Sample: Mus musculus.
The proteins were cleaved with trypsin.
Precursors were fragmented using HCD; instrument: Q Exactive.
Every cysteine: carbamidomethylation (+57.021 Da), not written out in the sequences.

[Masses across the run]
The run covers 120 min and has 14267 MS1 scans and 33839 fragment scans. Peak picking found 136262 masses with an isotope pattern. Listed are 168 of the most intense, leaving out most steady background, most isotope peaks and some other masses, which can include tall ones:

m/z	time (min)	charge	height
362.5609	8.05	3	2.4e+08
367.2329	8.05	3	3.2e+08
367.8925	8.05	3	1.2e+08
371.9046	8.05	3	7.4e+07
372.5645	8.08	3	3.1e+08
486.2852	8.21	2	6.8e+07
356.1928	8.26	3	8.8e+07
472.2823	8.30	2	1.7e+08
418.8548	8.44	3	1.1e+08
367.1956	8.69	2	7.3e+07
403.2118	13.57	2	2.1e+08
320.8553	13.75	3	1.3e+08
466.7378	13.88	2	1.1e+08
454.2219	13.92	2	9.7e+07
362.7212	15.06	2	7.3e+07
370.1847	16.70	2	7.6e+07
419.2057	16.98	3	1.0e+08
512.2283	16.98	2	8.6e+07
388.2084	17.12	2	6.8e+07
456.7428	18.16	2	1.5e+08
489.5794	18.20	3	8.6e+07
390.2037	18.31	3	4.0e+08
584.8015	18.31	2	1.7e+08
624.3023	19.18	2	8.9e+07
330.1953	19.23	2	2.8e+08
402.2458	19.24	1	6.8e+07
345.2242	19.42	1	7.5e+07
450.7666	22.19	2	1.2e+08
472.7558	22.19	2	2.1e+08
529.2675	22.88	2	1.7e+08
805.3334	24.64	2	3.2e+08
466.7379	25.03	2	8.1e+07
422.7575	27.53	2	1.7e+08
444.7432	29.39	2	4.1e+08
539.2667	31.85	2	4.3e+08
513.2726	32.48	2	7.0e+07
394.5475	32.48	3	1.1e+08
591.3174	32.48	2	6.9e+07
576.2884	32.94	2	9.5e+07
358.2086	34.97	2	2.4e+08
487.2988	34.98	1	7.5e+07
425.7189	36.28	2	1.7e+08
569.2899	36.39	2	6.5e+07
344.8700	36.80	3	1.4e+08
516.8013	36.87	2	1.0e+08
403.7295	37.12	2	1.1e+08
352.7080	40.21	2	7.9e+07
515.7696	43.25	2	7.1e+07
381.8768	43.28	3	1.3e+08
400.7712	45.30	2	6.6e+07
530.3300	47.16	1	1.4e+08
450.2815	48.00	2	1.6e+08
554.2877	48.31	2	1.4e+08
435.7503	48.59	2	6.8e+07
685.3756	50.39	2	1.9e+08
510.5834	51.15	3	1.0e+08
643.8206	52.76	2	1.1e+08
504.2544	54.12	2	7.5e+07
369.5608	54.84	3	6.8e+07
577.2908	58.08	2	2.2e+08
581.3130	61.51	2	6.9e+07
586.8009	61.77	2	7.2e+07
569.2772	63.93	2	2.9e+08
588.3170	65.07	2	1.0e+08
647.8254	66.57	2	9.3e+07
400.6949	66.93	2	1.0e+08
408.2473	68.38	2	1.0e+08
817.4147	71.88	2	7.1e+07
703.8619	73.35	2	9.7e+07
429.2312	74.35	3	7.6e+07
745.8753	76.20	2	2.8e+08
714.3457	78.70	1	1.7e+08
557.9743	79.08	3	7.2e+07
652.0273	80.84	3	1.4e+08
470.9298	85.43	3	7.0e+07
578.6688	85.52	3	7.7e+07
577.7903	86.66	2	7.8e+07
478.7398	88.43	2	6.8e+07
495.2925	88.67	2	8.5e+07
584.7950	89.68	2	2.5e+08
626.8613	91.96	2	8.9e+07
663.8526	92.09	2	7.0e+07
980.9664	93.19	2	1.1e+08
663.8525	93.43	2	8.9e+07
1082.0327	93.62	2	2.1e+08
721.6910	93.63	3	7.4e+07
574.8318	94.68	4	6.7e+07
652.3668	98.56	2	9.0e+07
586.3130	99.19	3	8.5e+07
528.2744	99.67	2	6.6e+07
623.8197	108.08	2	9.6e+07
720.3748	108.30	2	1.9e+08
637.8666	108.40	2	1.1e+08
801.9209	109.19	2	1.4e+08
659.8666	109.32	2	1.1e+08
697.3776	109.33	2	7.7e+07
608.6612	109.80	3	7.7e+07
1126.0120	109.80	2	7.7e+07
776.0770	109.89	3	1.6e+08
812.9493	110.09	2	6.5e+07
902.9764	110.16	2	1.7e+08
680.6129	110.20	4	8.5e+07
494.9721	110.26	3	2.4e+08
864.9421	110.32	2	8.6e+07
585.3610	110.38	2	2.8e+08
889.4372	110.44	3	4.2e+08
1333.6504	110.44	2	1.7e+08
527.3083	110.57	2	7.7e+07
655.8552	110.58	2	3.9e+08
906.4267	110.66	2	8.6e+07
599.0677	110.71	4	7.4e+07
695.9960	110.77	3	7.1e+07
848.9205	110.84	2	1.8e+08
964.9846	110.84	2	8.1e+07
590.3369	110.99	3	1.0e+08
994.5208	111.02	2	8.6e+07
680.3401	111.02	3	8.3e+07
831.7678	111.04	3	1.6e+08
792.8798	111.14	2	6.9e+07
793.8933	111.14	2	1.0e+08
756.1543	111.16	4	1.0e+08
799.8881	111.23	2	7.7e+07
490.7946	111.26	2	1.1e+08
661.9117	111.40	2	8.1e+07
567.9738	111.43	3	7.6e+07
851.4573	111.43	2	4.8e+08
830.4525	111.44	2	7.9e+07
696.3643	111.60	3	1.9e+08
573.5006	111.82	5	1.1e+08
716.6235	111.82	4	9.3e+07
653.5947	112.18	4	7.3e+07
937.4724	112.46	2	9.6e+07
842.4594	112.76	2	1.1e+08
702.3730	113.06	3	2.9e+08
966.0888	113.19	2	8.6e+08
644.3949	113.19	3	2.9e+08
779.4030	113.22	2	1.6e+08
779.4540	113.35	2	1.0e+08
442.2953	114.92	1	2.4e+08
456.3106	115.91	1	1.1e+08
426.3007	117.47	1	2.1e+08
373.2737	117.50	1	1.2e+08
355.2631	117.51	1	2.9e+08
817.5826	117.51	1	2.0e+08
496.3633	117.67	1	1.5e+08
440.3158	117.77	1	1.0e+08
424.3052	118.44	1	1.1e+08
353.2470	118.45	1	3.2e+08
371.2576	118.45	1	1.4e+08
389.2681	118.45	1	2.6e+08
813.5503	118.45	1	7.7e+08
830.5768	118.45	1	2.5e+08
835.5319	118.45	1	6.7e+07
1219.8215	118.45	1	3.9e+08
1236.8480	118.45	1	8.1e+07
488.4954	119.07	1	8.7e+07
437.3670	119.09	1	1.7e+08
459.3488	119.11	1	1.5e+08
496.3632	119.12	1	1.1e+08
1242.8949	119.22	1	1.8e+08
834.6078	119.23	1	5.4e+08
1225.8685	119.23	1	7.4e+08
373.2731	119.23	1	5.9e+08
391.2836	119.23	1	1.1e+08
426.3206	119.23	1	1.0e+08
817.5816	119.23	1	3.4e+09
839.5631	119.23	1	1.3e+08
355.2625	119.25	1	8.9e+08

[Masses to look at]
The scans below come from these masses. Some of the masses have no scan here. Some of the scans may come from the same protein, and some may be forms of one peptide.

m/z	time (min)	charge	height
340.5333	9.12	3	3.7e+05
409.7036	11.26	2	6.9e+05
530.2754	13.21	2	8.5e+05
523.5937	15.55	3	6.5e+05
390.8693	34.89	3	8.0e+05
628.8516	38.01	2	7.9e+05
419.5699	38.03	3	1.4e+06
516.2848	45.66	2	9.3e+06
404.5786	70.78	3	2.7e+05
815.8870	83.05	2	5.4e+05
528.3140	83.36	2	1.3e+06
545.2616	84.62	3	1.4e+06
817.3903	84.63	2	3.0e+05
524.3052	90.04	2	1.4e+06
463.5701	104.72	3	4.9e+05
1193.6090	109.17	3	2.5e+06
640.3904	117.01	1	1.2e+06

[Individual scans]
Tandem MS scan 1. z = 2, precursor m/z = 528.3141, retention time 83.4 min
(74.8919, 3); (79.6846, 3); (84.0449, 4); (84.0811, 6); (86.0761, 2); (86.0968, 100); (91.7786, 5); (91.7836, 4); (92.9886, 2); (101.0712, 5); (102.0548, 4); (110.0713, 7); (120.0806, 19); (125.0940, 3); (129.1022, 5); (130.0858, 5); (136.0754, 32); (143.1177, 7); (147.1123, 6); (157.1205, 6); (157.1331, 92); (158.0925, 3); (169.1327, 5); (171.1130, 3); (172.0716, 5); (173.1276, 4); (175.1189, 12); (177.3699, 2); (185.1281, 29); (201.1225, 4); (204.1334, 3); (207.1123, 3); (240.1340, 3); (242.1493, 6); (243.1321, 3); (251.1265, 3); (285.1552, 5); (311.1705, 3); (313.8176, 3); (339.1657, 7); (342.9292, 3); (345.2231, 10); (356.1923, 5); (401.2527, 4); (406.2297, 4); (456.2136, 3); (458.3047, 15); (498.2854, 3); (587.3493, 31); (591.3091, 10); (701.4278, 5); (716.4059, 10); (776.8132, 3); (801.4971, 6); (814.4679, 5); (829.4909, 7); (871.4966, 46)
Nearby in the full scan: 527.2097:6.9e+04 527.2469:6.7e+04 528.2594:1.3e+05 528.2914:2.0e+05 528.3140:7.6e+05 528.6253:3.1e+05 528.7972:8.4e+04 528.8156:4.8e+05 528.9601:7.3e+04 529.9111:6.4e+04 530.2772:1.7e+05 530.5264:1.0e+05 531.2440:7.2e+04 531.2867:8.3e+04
Proposed peptides:
  AIGNIELGIR [0.99]
From: Microtubule-associated protein 1B (Map1b, P14873)
Annotation: 84.04 -> imm. E-H2O, 86.10 -> imm. L/I, 102.05 -> imm. E, 143.12 -> int. IG-CO, 157.13 -> a2, 158.09 -> y1-NH3, 171.11 -> int. IG, 172.07 -> int. GN, 175.12 -> y1, 185.13 -> b2, 242.15 -> b3, 243.13 -> int. IE, 285.16 -> int. IGN, 339.17 -> b4-NH3, 345.22 -> y3, 356.19 -> b4, 458.30 -> y4, 587.35 -> y5, 814.47 -> y7, 871.50 -> y8
Likely interfering peptide: LREIFGLYGQTTGK, charge 3, m/z 528.29; its peaks: 147.11 -> y1, 204.13 -> y2, 406.23 -> y4, 591.31 -> y6, 716.41 -> b6, 829.49 -> b7

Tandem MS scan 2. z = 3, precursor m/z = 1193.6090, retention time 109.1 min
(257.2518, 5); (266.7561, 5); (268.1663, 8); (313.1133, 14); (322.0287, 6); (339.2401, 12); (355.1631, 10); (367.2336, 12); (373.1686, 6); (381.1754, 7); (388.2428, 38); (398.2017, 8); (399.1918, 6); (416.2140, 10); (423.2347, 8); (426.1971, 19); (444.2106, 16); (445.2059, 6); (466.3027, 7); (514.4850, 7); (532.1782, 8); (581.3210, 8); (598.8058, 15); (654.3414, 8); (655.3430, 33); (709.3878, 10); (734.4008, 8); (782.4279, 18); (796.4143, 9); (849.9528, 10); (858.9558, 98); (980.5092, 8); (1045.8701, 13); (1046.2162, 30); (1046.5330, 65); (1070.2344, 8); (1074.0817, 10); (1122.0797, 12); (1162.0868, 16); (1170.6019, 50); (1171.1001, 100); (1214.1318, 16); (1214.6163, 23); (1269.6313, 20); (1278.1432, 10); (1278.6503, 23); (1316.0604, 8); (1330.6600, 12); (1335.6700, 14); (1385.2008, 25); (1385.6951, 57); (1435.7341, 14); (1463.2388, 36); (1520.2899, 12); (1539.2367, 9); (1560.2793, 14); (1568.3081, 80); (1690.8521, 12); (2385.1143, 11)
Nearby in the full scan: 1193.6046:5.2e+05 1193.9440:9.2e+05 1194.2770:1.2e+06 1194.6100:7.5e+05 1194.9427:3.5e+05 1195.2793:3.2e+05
Proposed peptides:
  SLDGAPIGVVDQSPPGEGSVPGPGVISYTTIQDGRR [0.90]
From: Band 4.1-like protein 2 (Epb41l2, O70318)
Annotation: 268.17 -> int. PIG, 355.16 -> b4-H2O, 367.23 -> int. PIGV, 373.17 -> b4, 381.18 -> int. PPGE, 388.24 -> y3, 416.21 -> a5, 423.23 -> y7++, 426.20 -> b5-H2O, 444.21 -> b5, 466.30 -> int. PIGVV, 598.81 -> y10++, 654.34 -> b7, 655.34 -> y11++, 849.95 -> y16-H2O++, 858.96 -> y16++, 980.51 -> y19++, 1122.08 -> y22++, 1162.09 -> y23-NH3++, 1170.60 -> y23++, 1171.10 -> y23++ isotope, 1214.13 -> y24++, 1269.63 -> y25-NH3++, 1278.14 -> y25++, 1278.65 -> y25++ isotope, 1335.67 -> y26++, 1385.20 -> y27++, 1385.70 -> y27++ isotope, 1463.24 -> y29++, 1568.31 -> y31++

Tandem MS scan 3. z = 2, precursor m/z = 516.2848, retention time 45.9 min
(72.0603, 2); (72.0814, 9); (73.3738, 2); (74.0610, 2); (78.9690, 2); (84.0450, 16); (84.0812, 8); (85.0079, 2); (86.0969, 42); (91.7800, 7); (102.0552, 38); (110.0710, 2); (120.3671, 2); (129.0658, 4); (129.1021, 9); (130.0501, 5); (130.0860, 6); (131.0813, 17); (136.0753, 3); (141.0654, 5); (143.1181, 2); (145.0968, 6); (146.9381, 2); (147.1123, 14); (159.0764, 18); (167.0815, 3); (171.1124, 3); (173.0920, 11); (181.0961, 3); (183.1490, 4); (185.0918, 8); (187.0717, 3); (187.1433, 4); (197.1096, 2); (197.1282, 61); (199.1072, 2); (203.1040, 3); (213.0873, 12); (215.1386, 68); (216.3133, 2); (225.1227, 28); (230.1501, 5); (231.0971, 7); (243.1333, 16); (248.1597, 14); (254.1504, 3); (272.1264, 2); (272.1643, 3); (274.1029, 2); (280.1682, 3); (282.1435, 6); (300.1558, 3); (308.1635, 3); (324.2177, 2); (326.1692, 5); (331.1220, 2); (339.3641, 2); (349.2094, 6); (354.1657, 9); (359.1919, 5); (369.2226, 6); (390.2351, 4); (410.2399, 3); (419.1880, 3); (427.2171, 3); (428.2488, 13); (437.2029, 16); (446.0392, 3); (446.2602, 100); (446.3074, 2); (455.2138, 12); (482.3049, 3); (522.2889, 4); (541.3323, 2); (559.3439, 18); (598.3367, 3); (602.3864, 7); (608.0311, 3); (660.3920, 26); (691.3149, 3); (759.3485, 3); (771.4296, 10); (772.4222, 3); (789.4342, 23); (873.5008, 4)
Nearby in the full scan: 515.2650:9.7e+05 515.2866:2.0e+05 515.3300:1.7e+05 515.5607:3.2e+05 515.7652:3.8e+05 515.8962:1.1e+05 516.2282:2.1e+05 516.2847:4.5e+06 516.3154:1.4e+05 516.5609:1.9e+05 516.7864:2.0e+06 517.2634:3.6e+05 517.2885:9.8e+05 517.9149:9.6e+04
Proposed peptides:
  ELETLPTTK [0.99]
From: Beta-A3/A1 crystallin protein (Cryba1, Q9QXC6)
Annotation: 74.06 -> imm. T, 84.05 -> imm. E-H2O, 84.08 -> imm. K-NH3, 86.10 -> imm. L/I, 102.06 -> a1, 129.10 -> y1-H2O, 130.09 -> y1-NH3, 147.11 -> y1, 171.11 -> int. PT-CO, 181.10 -> int. PT-H2O, 185.09 -> int. TT-H2O, 199.11 -> int. PT, 203.10 -> int. TT, 213.09 -> int. ET-H2O, 215.14 -> a2, 225.12 -> b2-H2O, 230.15 -> y2-H2O, 231.10 -> int. ET, 243.13 -> b2, 248.16 -> y2, 282.14 -> int. PTT-H2O, 300.16 -> int. PTT, 349.21 -> y3, 354.17 -> b3-H2O, 428.25 -> y4-H2O, 446.26 -> y4, 455.21 -> b4-H2O, 541.33 -> y5-H2O, 559.34 -> y5, 660.39 -> y6, 771.43 -> y7-H2O, 789.43 -> y7

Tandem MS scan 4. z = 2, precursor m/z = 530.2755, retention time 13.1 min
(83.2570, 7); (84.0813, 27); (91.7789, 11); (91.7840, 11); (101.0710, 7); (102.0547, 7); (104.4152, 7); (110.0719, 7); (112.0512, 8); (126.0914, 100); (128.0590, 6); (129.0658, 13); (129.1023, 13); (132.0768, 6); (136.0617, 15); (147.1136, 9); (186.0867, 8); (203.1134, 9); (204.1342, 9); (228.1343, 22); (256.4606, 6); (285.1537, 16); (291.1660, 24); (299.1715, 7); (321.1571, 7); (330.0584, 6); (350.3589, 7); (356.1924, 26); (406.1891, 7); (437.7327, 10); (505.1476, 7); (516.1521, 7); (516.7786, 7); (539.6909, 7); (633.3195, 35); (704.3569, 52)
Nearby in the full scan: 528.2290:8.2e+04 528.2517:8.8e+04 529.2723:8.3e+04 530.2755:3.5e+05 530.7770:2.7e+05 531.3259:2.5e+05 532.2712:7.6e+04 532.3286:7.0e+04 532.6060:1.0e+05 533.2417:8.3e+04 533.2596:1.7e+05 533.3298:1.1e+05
Proposed peptides:
  GGLGAEEASLR [0.90]
From: Probable G-protein coupled receptor 162 (Gpr162, Q3UN16)
Annotation: 102.05 -> imm. E, 228.13 -> b3, 285.15 -> b4, 299.17 -> int. GLGA, 356.19 -> b5, 704.36 -> y6

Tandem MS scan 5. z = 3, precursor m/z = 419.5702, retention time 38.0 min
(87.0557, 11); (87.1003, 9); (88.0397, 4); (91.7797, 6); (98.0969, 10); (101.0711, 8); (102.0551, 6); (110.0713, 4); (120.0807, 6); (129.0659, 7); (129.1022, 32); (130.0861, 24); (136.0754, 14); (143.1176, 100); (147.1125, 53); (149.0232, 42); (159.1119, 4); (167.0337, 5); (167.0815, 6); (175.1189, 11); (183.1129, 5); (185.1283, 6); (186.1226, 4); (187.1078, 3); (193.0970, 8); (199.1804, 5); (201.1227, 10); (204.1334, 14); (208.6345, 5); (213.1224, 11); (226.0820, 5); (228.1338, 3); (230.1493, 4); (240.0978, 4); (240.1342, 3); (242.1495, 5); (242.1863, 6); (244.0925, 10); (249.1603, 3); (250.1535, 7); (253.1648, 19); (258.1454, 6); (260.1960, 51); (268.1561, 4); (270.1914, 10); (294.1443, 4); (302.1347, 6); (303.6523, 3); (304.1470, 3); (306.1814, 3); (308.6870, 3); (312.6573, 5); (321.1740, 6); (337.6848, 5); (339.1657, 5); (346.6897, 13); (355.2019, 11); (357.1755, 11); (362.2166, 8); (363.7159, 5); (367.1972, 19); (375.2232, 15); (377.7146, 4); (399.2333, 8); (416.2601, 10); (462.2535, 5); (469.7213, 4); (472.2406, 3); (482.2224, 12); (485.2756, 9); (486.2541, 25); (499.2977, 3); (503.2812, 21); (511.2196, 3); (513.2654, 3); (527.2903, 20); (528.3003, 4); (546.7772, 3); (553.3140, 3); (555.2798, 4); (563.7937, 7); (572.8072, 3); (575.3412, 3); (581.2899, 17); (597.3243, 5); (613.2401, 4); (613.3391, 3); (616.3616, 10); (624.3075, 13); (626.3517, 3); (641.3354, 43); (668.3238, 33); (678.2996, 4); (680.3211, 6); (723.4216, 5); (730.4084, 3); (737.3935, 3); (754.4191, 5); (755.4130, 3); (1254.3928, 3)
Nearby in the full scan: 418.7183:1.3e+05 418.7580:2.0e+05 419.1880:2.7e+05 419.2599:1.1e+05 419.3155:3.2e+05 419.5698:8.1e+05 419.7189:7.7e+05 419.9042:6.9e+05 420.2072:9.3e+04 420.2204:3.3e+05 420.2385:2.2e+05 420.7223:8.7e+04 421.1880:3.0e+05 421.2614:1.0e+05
Proposed peptides:
  IREQNLQDIK [0.99]
From: Alpha-adducin (Add1, Q9QYC0)
Annotation: 87.06 -> imm. N, 88.04 -> imm. D, 101.07 -> imm. Q, 102.06 -> imm. E, 129.10 -> y1-H2O, 130.09 -> y1-NH3, 147.11 -> y1, 242.19 -> y2-H2O, 253.16 -> b2-NH3, 260.20 -> y2, 270.19 -> b2, 308.69 -> y5++, 312.66 -> b5-NH3++, 321.17 -> b5++, 357.18 -> int. LQD, 375.22 -> y3, 377.71 -> b6++, 399.23 -> b3, 485.28 -> y4-H2O, 486.25 -> y4-NH3, 499.30 -> a4, 503.28 -> y4, 527.29 -> b4, 563.79 -> y9-NH3++, 613.34 -> a5, 616.36 -> y5, 624.31 -> b5-NH3, 641.34 -> b5, 730.41 -> y6, 737.39 -> b6-NH3, 754.42 -> b6

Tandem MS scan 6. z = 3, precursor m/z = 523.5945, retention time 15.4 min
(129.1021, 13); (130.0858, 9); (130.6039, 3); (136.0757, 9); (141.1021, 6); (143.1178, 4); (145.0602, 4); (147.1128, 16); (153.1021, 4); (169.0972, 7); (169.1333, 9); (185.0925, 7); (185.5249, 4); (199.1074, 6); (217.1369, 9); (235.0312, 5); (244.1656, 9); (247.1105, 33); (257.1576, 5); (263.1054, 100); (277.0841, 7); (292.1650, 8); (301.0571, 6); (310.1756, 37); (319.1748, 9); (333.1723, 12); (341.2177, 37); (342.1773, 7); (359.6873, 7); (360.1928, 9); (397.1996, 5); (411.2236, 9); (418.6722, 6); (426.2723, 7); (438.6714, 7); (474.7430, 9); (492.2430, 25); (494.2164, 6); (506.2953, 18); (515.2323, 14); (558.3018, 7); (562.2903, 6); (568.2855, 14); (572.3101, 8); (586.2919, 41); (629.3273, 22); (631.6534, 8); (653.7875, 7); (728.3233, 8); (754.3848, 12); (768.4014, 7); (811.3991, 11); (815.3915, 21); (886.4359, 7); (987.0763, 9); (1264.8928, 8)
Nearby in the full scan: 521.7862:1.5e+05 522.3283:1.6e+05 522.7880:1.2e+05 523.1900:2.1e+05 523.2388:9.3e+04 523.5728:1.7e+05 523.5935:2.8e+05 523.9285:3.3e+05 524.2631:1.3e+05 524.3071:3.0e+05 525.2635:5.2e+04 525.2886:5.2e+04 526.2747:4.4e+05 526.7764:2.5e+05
Proposed peptides:
  SRSPGTPAGEGSGSPPK [0.99]
From: Alpha-adducin (Add1, Q9QYC0)
Annotation: 129.10 -> y1-H2O, 130.09 -> y1-NH3, 147.11 -> y1, 244.17 -> y2, 333.17 -> b7-H2O++, 341.22 -> y3, 342.18 -> b7++, 397.20 -> b9-H2O++, 411.22 -> y4-NH3, 492.24 -> y11++, 558.30 -> a6, 568.29 -> b6-H2O, 572.31 -> y6, 586.29 -> b6, 629.33 -> y7, 754.38 -> b8, 811.40 -> b9, 815.39 -> y9, 886.44 -> y10

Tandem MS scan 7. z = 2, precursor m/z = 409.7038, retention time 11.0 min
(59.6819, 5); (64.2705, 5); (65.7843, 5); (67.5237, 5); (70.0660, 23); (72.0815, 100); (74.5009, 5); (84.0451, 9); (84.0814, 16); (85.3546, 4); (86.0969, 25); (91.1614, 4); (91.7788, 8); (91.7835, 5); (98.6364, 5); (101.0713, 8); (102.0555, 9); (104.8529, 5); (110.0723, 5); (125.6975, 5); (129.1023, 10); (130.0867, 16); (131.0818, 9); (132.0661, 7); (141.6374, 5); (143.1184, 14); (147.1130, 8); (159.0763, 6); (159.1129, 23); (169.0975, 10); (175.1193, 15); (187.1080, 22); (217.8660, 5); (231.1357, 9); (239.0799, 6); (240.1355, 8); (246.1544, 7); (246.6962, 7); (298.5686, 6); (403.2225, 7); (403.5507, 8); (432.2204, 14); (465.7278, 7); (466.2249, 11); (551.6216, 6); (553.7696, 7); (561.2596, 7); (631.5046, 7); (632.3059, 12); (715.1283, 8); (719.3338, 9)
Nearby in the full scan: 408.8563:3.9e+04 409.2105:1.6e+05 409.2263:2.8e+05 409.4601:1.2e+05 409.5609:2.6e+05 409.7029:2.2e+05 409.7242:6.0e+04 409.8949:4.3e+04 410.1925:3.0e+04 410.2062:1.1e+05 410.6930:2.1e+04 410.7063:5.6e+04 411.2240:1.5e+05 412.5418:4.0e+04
Proposed peptides:
  VSAEGEAR [0.99]
From: Microtubule-associated protein 1B (Map1b, P14873)
Annotation: 72.08 -> imm. V, 84.05 -> imm. E-H2O, 102.06 -> imm. E, 131.08 -> int. SA-CO, 159.08 -> int. SA, 159.11 -> a2, 169.10 -> b2-H2O, 175.12 -> y1, 187.11 -> b2, 240.14 -> b3-H2O, 246.15 -> y2, 432.22 -> y4, 561.26 -> y5, 632.31 -> y6, 719.33 -> y7

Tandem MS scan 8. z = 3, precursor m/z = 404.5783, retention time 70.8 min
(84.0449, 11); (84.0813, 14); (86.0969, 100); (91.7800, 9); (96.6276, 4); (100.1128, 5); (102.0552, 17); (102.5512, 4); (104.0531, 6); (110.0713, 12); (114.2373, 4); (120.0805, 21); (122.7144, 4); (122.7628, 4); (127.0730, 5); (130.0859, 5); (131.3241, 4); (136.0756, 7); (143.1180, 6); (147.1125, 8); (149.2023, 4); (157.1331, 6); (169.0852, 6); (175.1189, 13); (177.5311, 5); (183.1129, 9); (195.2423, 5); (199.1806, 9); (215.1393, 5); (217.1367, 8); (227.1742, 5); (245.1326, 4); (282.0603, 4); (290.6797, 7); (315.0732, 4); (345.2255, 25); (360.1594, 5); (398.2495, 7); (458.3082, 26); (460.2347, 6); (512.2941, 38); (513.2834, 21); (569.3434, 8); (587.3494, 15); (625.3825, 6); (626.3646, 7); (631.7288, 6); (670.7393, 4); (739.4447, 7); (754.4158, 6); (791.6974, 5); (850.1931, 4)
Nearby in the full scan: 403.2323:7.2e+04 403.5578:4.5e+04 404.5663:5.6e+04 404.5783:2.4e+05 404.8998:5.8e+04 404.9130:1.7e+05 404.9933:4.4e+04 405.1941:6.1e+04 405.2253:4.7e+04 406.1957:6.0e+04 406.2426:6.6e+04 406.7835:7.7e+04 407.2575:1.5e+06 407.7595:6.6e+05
Against scan 1, the neutral mass is about 156.10 Da heavier. The peaks in common include scan 1's y1, y3, y4 and y5. Moved by the same mass: scan 1's b3 to 398.25 (b4 here), b4 to 512.29 (b5 here).
Proposed peptides:
  RAIGNIELGIR [0.99]
From: Microtubule-associated protein 1B (Map1b, P14873)
Annotation: 84.04 -> imm. E-H2O, 86.10 -> imm. L/I, 102.06 -> imm. E, 175.12 -> y1, 345.23 -> y3, 398.25 -> b4, 458.31 -> y4, 512.29 -> b5, 569.34 -> y5-H2O, 587.35 -> y5, 625.38 -> b6, 754.42 -> b7

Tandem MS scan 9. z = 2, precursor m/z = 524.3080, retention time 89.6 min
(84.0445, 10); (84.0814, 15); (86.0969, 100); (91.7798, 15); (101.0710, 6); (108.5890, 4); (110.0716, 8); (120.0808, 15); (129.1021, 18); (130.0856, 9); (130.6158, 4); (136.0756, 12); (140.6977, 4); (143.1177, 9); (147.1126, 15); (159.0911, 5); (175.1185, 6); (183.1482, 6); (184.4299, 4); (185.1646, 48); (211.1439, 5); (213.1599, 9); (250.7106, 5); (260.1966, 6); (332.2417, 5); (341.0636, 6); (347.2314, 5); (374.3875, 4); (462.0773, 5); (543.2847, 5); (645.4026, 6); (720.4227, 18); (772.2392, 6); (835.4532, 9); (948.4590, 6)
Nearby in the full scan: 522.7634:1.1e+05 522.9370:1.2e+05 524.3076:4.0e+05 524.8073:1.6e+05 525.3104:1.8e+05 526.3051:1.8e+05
Proposed peptides:
  LVDPLYSIK [0.99]
From: Glucosamine-6-phosphate deaminase 1 (Gnpda1, O88958)
Annotation: 84.08 -> imm. K-NH3, 86.10 -> imm. L/I, 129.10 -> y1-H2O, 130.09 -> y1-NH3, 136.08 -> imm. Y, 147.11 -> y1, 183.15 -> int. PL-CO, 185.16 -> a2, 211.14 -> int. PL, 213.16 -> b2, 260.20 -> y2, 347.23 -> y3, 720.42 -> y6, 835.45 -> y7

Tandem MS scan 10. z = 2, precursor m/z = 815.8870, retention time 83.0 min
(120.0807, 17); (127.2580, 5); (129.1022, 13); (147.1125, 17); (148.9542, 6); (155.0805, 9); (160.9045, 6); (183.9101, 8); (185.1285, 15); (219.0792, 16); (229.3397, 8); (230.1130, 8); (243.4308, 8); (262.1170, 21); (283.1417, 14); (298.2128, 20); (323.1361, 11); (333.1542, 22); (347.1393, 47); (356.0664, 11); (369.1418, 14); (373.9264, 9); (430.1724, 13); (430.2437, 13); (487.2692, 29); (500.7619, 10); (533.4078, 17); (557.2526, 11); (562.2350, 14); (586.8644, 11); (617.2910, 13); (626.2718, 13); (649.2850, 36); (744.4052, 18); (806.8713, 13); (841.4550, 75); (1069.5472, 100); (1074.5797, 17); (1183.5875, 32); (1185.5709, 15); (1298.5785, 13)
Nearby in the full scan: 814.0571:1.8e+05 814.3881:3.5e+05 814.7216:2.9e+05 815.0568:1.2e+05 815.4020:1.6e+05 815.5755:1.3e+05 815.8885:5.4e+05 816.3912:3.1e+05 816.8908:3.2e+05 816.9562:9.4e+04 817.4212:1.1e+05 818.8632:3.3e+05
Proposed peptides:
  M[Oxidation]AQTNPMPGSLGPWK [0.99]
From: Beta-A3/A1 crystallin protein (Cryba1, Q9QXC6)
Annotation: 129.10 -> y1-H2O, 147.11 -> y1, 155.08 -> b2-CH4SO, 219.08 -> b2, 230.11 -> int. QT, 283.14 -> b3-CH4SO, 347.14 -> b3, 430.17 -> b4-H2O, 430.24 -> y3, 487.27 -> y4, 562.24 -> b5, 744.41 -> y7, 806.87 -> p-H2O++, 841.46 -> y8, 1069.55 -> y10, 1183.59 -> y11, 1298.58 -> b13

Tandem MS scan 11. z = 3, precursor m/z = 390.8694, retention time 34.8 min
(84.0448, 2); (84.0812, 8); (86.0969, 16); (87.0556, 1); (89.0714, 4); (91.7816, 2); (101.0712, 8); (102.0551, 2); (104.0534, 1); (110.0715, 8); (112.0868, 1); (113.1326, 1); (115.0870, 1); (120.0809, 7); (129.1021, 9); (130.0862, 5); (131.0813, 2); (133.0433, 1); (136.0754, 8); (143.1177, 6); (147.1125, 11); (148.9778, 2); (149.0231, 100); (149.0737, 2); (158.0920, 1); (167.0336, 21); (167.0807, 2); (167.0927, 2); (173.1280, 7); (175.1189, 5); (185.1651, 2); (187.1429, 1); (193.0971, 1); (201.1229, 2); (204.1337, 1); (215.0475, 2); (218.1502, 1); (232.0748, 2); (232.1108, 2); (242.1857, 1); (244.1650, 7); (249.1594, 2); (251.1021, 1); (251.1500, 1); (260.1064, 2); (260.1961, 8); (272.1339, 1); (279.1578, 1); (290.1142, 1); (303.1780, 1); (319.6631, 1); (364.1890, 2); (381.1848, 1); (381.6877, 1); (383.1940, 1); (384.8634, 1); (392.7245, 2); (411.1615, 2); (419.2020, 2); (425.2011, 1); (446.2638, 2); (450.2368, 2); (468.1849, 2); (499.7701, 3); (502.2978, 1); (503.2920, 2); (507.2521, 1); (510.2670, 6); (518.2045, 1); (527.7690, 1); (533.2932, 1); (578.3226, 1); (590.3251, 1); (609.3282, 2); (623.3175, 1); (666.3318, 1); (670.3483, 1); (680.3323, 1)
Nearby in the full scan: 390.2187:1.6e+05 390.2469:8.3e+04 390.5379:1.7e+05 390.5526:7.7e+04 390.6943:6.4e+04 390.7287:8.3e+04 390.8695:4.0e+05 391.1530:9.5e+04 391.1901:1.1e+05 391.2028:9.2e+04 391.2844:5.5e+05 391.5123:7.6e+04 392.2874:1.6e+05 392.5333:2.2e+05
Proposed peptides:
  NLMAAHSADLK [0.98]
From: Myelin transcription factor 1 (Myt1, Q8CFC2)
Annotation: 84.08 -> imm. K-NH3, 86.10 -> imm. L/I, 87.06 -> a1, 104.05 -> imm. M, 110.07 -> imm. H, 129.10 -> y1-H2O, 130.09 -> y1-NH3, 147.11 -> y1, 242.19 -> y2-H2O, 260.20 -> y2, 319.66 -> b6++, 384.86 -> p-H2O+++, 446.26 -> y4, 533.29 -> y5, 670.35 -> y6

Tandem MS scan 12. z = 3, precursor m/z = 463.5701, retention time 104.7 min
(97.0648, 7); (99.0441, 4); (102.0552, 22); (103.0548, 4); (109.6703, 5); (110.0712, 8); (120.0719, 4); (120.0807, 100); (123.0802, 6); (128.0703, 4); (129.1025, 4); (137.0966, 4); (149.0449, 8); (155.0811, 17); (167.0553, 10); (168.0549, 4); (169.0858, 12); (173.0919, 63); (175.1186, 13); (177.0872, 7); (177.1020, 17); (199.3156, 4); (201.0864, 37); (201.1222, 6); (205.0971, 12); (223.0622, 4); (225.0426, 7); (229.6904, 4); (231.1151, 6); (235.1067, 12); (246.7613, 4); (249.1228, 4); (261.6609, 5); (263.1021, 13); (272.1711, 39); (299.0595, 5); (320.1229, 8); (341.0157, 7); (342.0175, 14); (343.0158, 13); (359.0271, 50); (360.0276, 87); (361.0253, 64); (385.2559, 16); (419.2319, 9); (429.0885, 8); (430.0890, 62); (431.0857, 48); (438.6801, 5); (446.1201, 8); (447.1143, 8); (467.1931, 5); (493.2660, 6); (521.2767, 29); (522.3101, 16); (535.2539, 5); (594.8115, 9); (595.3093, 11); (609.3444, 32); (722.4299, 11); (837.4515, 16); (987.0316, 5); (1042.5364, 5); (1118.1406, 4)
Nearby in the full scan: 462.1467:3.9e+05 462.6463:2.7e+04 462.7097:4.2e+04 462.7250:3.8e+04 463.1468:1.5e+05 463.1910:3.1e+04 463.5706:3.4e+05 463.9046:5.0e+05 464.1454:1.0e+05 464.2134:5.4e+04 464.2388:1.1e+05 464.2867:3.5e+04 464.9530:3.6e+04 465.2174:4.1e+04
Proposed peptides:
  AEFGFDLSHIPR [0.99]
From: Trans-1,2-dihydrobenzene-1,2-diol dehydrogenase (Dhdh, Q9DBB8)
Annotation: 102.06 -> imm. E, 110.07 -> imm. H, 120.08 -> imm. F, 173.09 -> a2, 175.12 -> y1, 201.09 -> b2, 261.66 -> y4++, 272.17 -> y2, 320.12 -> int. GFD, 385.26 -> y3, 419.23 -> y7++, 467.19 -> int. FGFD, 521.28 -> y9++, 522.31 -> y4, 594.81 -> y10++, 595.31 -> y10++ isotope, 609.34 -> y5, 722.43 -> y6, 837.45 -> y7

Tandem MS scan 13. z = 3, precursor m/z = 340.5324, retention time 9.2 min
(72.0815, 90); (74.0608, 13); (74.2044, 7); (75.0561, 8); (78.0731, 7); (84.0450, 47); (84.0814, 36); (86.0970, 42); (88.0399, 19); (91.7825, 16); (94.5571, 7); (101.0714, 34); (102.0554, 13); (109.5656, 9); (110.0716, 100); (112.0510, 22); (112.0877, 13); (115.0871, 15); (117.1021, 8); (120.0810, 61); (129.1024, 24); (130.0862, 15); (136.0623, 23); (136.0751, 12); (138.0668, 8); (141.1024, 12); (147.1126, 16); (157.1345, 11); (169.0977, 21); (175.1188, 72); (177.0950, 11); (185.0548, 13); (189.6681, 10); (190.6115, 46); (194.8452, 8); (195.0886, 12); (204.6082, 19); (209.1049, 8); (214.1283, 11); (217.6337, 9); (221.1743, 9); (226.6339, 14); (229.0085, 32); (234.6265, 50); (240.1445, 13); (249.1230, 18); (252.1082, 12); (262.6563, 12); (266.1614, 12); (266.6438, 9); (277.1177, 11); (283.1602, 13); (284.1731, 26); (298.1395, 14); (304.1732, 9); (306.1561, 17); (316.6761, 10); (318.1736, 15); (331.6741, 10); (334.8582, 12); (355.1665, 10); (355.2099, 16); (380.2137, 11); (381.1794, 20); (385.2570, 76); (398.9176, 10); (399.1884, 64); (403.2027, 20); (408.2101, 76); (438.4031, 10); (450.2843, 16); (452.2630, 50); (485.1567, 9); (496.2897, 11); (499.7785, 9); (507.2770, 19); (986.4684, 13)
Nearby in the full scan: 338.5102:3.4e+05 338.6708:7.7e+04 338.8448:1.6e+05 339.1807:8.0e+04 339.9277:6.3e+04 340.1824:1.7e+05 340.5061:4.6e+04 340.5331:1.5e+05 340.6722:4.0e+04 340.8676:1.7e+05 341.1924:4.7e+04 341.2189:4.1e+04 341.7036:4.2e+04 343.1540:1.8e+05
Proposed peptides:
  GRGHVQPIR [0.35]
From: Small ribosomal subunit protein eS26 (Rps26, P62855), if the peptide is right
Annotation: 72.08 -> imm. V, 84.05 -> imm. Q-NH3, 86.10 -> imm. L/I, 101.07 -> imm. Q, 110.07 -> imm. H, 112.09 -> imm. R-NH3, 175.12 -> y1, 204.61 -> b4++, 214.13 -> b2, 318.17 -> b6++, 334.86 -> p-NH3+++, 380.21 -> a4, 385.26 -> y3, 408.21 -> b4, 496.29 -> y4-NH3, 507.28 -> b5

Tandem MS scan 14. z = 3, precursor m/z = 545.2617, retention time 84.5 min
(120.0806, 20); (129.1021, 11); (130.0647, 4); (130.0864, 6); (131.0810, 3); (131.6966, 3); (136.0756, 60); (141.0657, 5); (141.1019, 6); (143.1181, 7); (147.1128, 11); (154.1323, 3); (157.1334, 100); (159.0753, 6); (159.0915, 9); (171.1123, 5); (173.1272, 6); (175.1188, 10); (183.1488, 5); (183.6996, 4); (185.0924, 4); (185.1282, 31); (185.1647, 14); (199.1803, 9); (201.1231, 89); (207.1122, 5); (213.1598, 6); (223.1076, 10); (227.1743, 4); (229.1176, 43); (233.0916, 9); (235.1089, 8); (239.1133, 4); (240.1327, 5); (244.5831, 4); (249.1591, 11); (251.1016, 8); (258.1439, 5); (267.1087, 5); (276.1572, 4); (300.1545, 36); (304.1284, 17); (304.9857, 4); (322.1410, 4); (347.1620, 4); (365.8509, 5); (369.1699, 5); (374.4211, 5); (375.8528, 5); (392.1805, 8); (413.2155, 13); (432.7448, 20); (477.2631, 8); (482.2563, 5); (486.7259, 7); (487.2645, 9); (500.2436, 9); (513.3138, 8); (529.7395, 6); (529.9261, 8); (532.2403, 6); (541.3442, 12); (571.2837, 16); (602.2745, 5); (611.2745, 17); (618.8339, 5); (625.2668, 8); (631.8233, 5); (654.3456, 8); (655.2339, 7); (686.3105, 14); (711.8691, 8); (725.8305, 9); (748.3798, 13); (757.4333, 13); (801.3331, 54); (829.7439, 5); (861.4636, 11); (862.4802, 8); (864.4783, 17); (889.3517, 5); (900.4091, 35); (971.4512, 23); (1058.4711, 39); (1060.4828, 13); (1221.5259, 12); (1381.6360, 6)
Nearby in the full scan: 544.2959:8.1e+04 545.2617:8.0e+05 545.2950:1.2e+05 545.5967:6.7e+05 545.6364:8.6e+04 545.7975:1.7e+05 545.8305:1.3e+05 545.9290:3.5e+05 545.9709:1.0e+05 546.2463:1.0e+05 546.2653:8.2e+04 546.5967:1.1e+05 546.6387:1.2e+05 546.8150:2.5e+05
Proposed peptides:
  ALDIYSAVDDASHEK [0.99]
From: Cocaine- and amphetamine-regulated transcript protein (Cartpt, P56388)
Annotation: 129.10 -> y1-H2O, 130.09 -> y1-NH3, 131.08 -> int. SA-CO, 136.08 -> imm. Y, 141.07 -> int. SA-H2O, 143.12 -> int. AV-CO, 147.11 -> y1, 157.13 -> a2, 159.08 -> int. SA, 171.11 -> int. AV, 185.13 -> b2, 201.12 -> int. LD-CO, 207.11 -> y3++, 223.11 -> int. YS-CO, 229.12 -> int. LD, 233.09 -> int. YS-H2O, 239.11 -> int. HE-CO, 251.10 -> int. YS, 258.14 -> y2-H2O, 267.11 -> int. HE, 276.16 -> y2, 300.15 -> b3, 304.13 -> int. YSA-H2O, 322.14 -> int. YSA, 392.18 -> int. DIY, 413.22 -> y3, 500.24 -> y4, 529.74 -> y10++, 571.28 -> y5, 602.27 -> y11-H2O++, 611.27 -> y11++, 686.31 -> y6, 801.33 -> y7, 900.41 -> y8, 971.45 -> y9, 1058.47 -> y10, 1221.53 -> y11

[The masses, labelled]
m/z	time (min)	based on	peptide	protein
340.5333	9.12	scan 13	GRGHVQPIR (only a guess)	Rps26, if the peptide is right
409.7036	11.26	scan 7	VSAEGEAR	Map1b
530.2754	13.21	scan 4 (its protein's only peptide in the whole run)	GGLGAEEASLR	Gpr162 (rests on one peptide)
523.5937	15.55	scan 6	SRSPGTPAGEGSGSPPK	Add1
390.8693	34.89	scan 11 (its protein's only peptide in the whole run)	NLMAAHSADLK	Myt1 (rests on one peptide)
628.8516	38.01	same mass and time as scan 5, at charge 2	IREQNLQDIK	Add1
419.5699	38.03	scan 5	IREQNLQDIK	Add1
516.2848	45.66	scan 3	ELETLPTTK	Cryba1
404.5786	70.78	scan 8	RAIGNIELGIR	Map1b
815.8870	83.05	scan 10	M[Oxidation]AQTNPMPGSLGPWK	Cryba1
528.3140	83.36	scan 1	AIGNIELGIR	Map1b
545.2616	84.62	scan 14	ALDIYSAVDDASHEK	Cartpt
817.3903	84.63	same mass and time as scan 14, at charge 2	ALDIYSAVDDASHEK	Cartpt
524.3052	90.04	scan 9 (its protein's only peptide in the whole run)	LVDPLYSIK	Gnpda1 (rests on one peptide)
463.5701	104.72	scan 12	AEFGFDLSHIPR	Dhdh
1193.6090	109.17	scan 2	SLDGAPIGVVDQSPPGEGSVPGPGVISYTTIQDGRR	Epb41l2
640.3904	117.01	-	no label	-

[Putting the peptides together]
- Scans 1, 7 and 8: 3 peptides of Microtubule-associated protein 1B (Map1b, P14873). These scans cover residues 54-64 and 1283-1290 of its 2464 residues.
- Scans 3 and 10: 2 peptides of Beta-A3/A1 crystallin protein (Cryba1, Q9QXC6). These scans cover residues 9-32 of its 215 residues.
- Scans 5 and 6: 2 peptides of Alpha-adducin (Add1, Q9QYC0). These scans cover residues 353-369 and 506-515 of its 735 residues.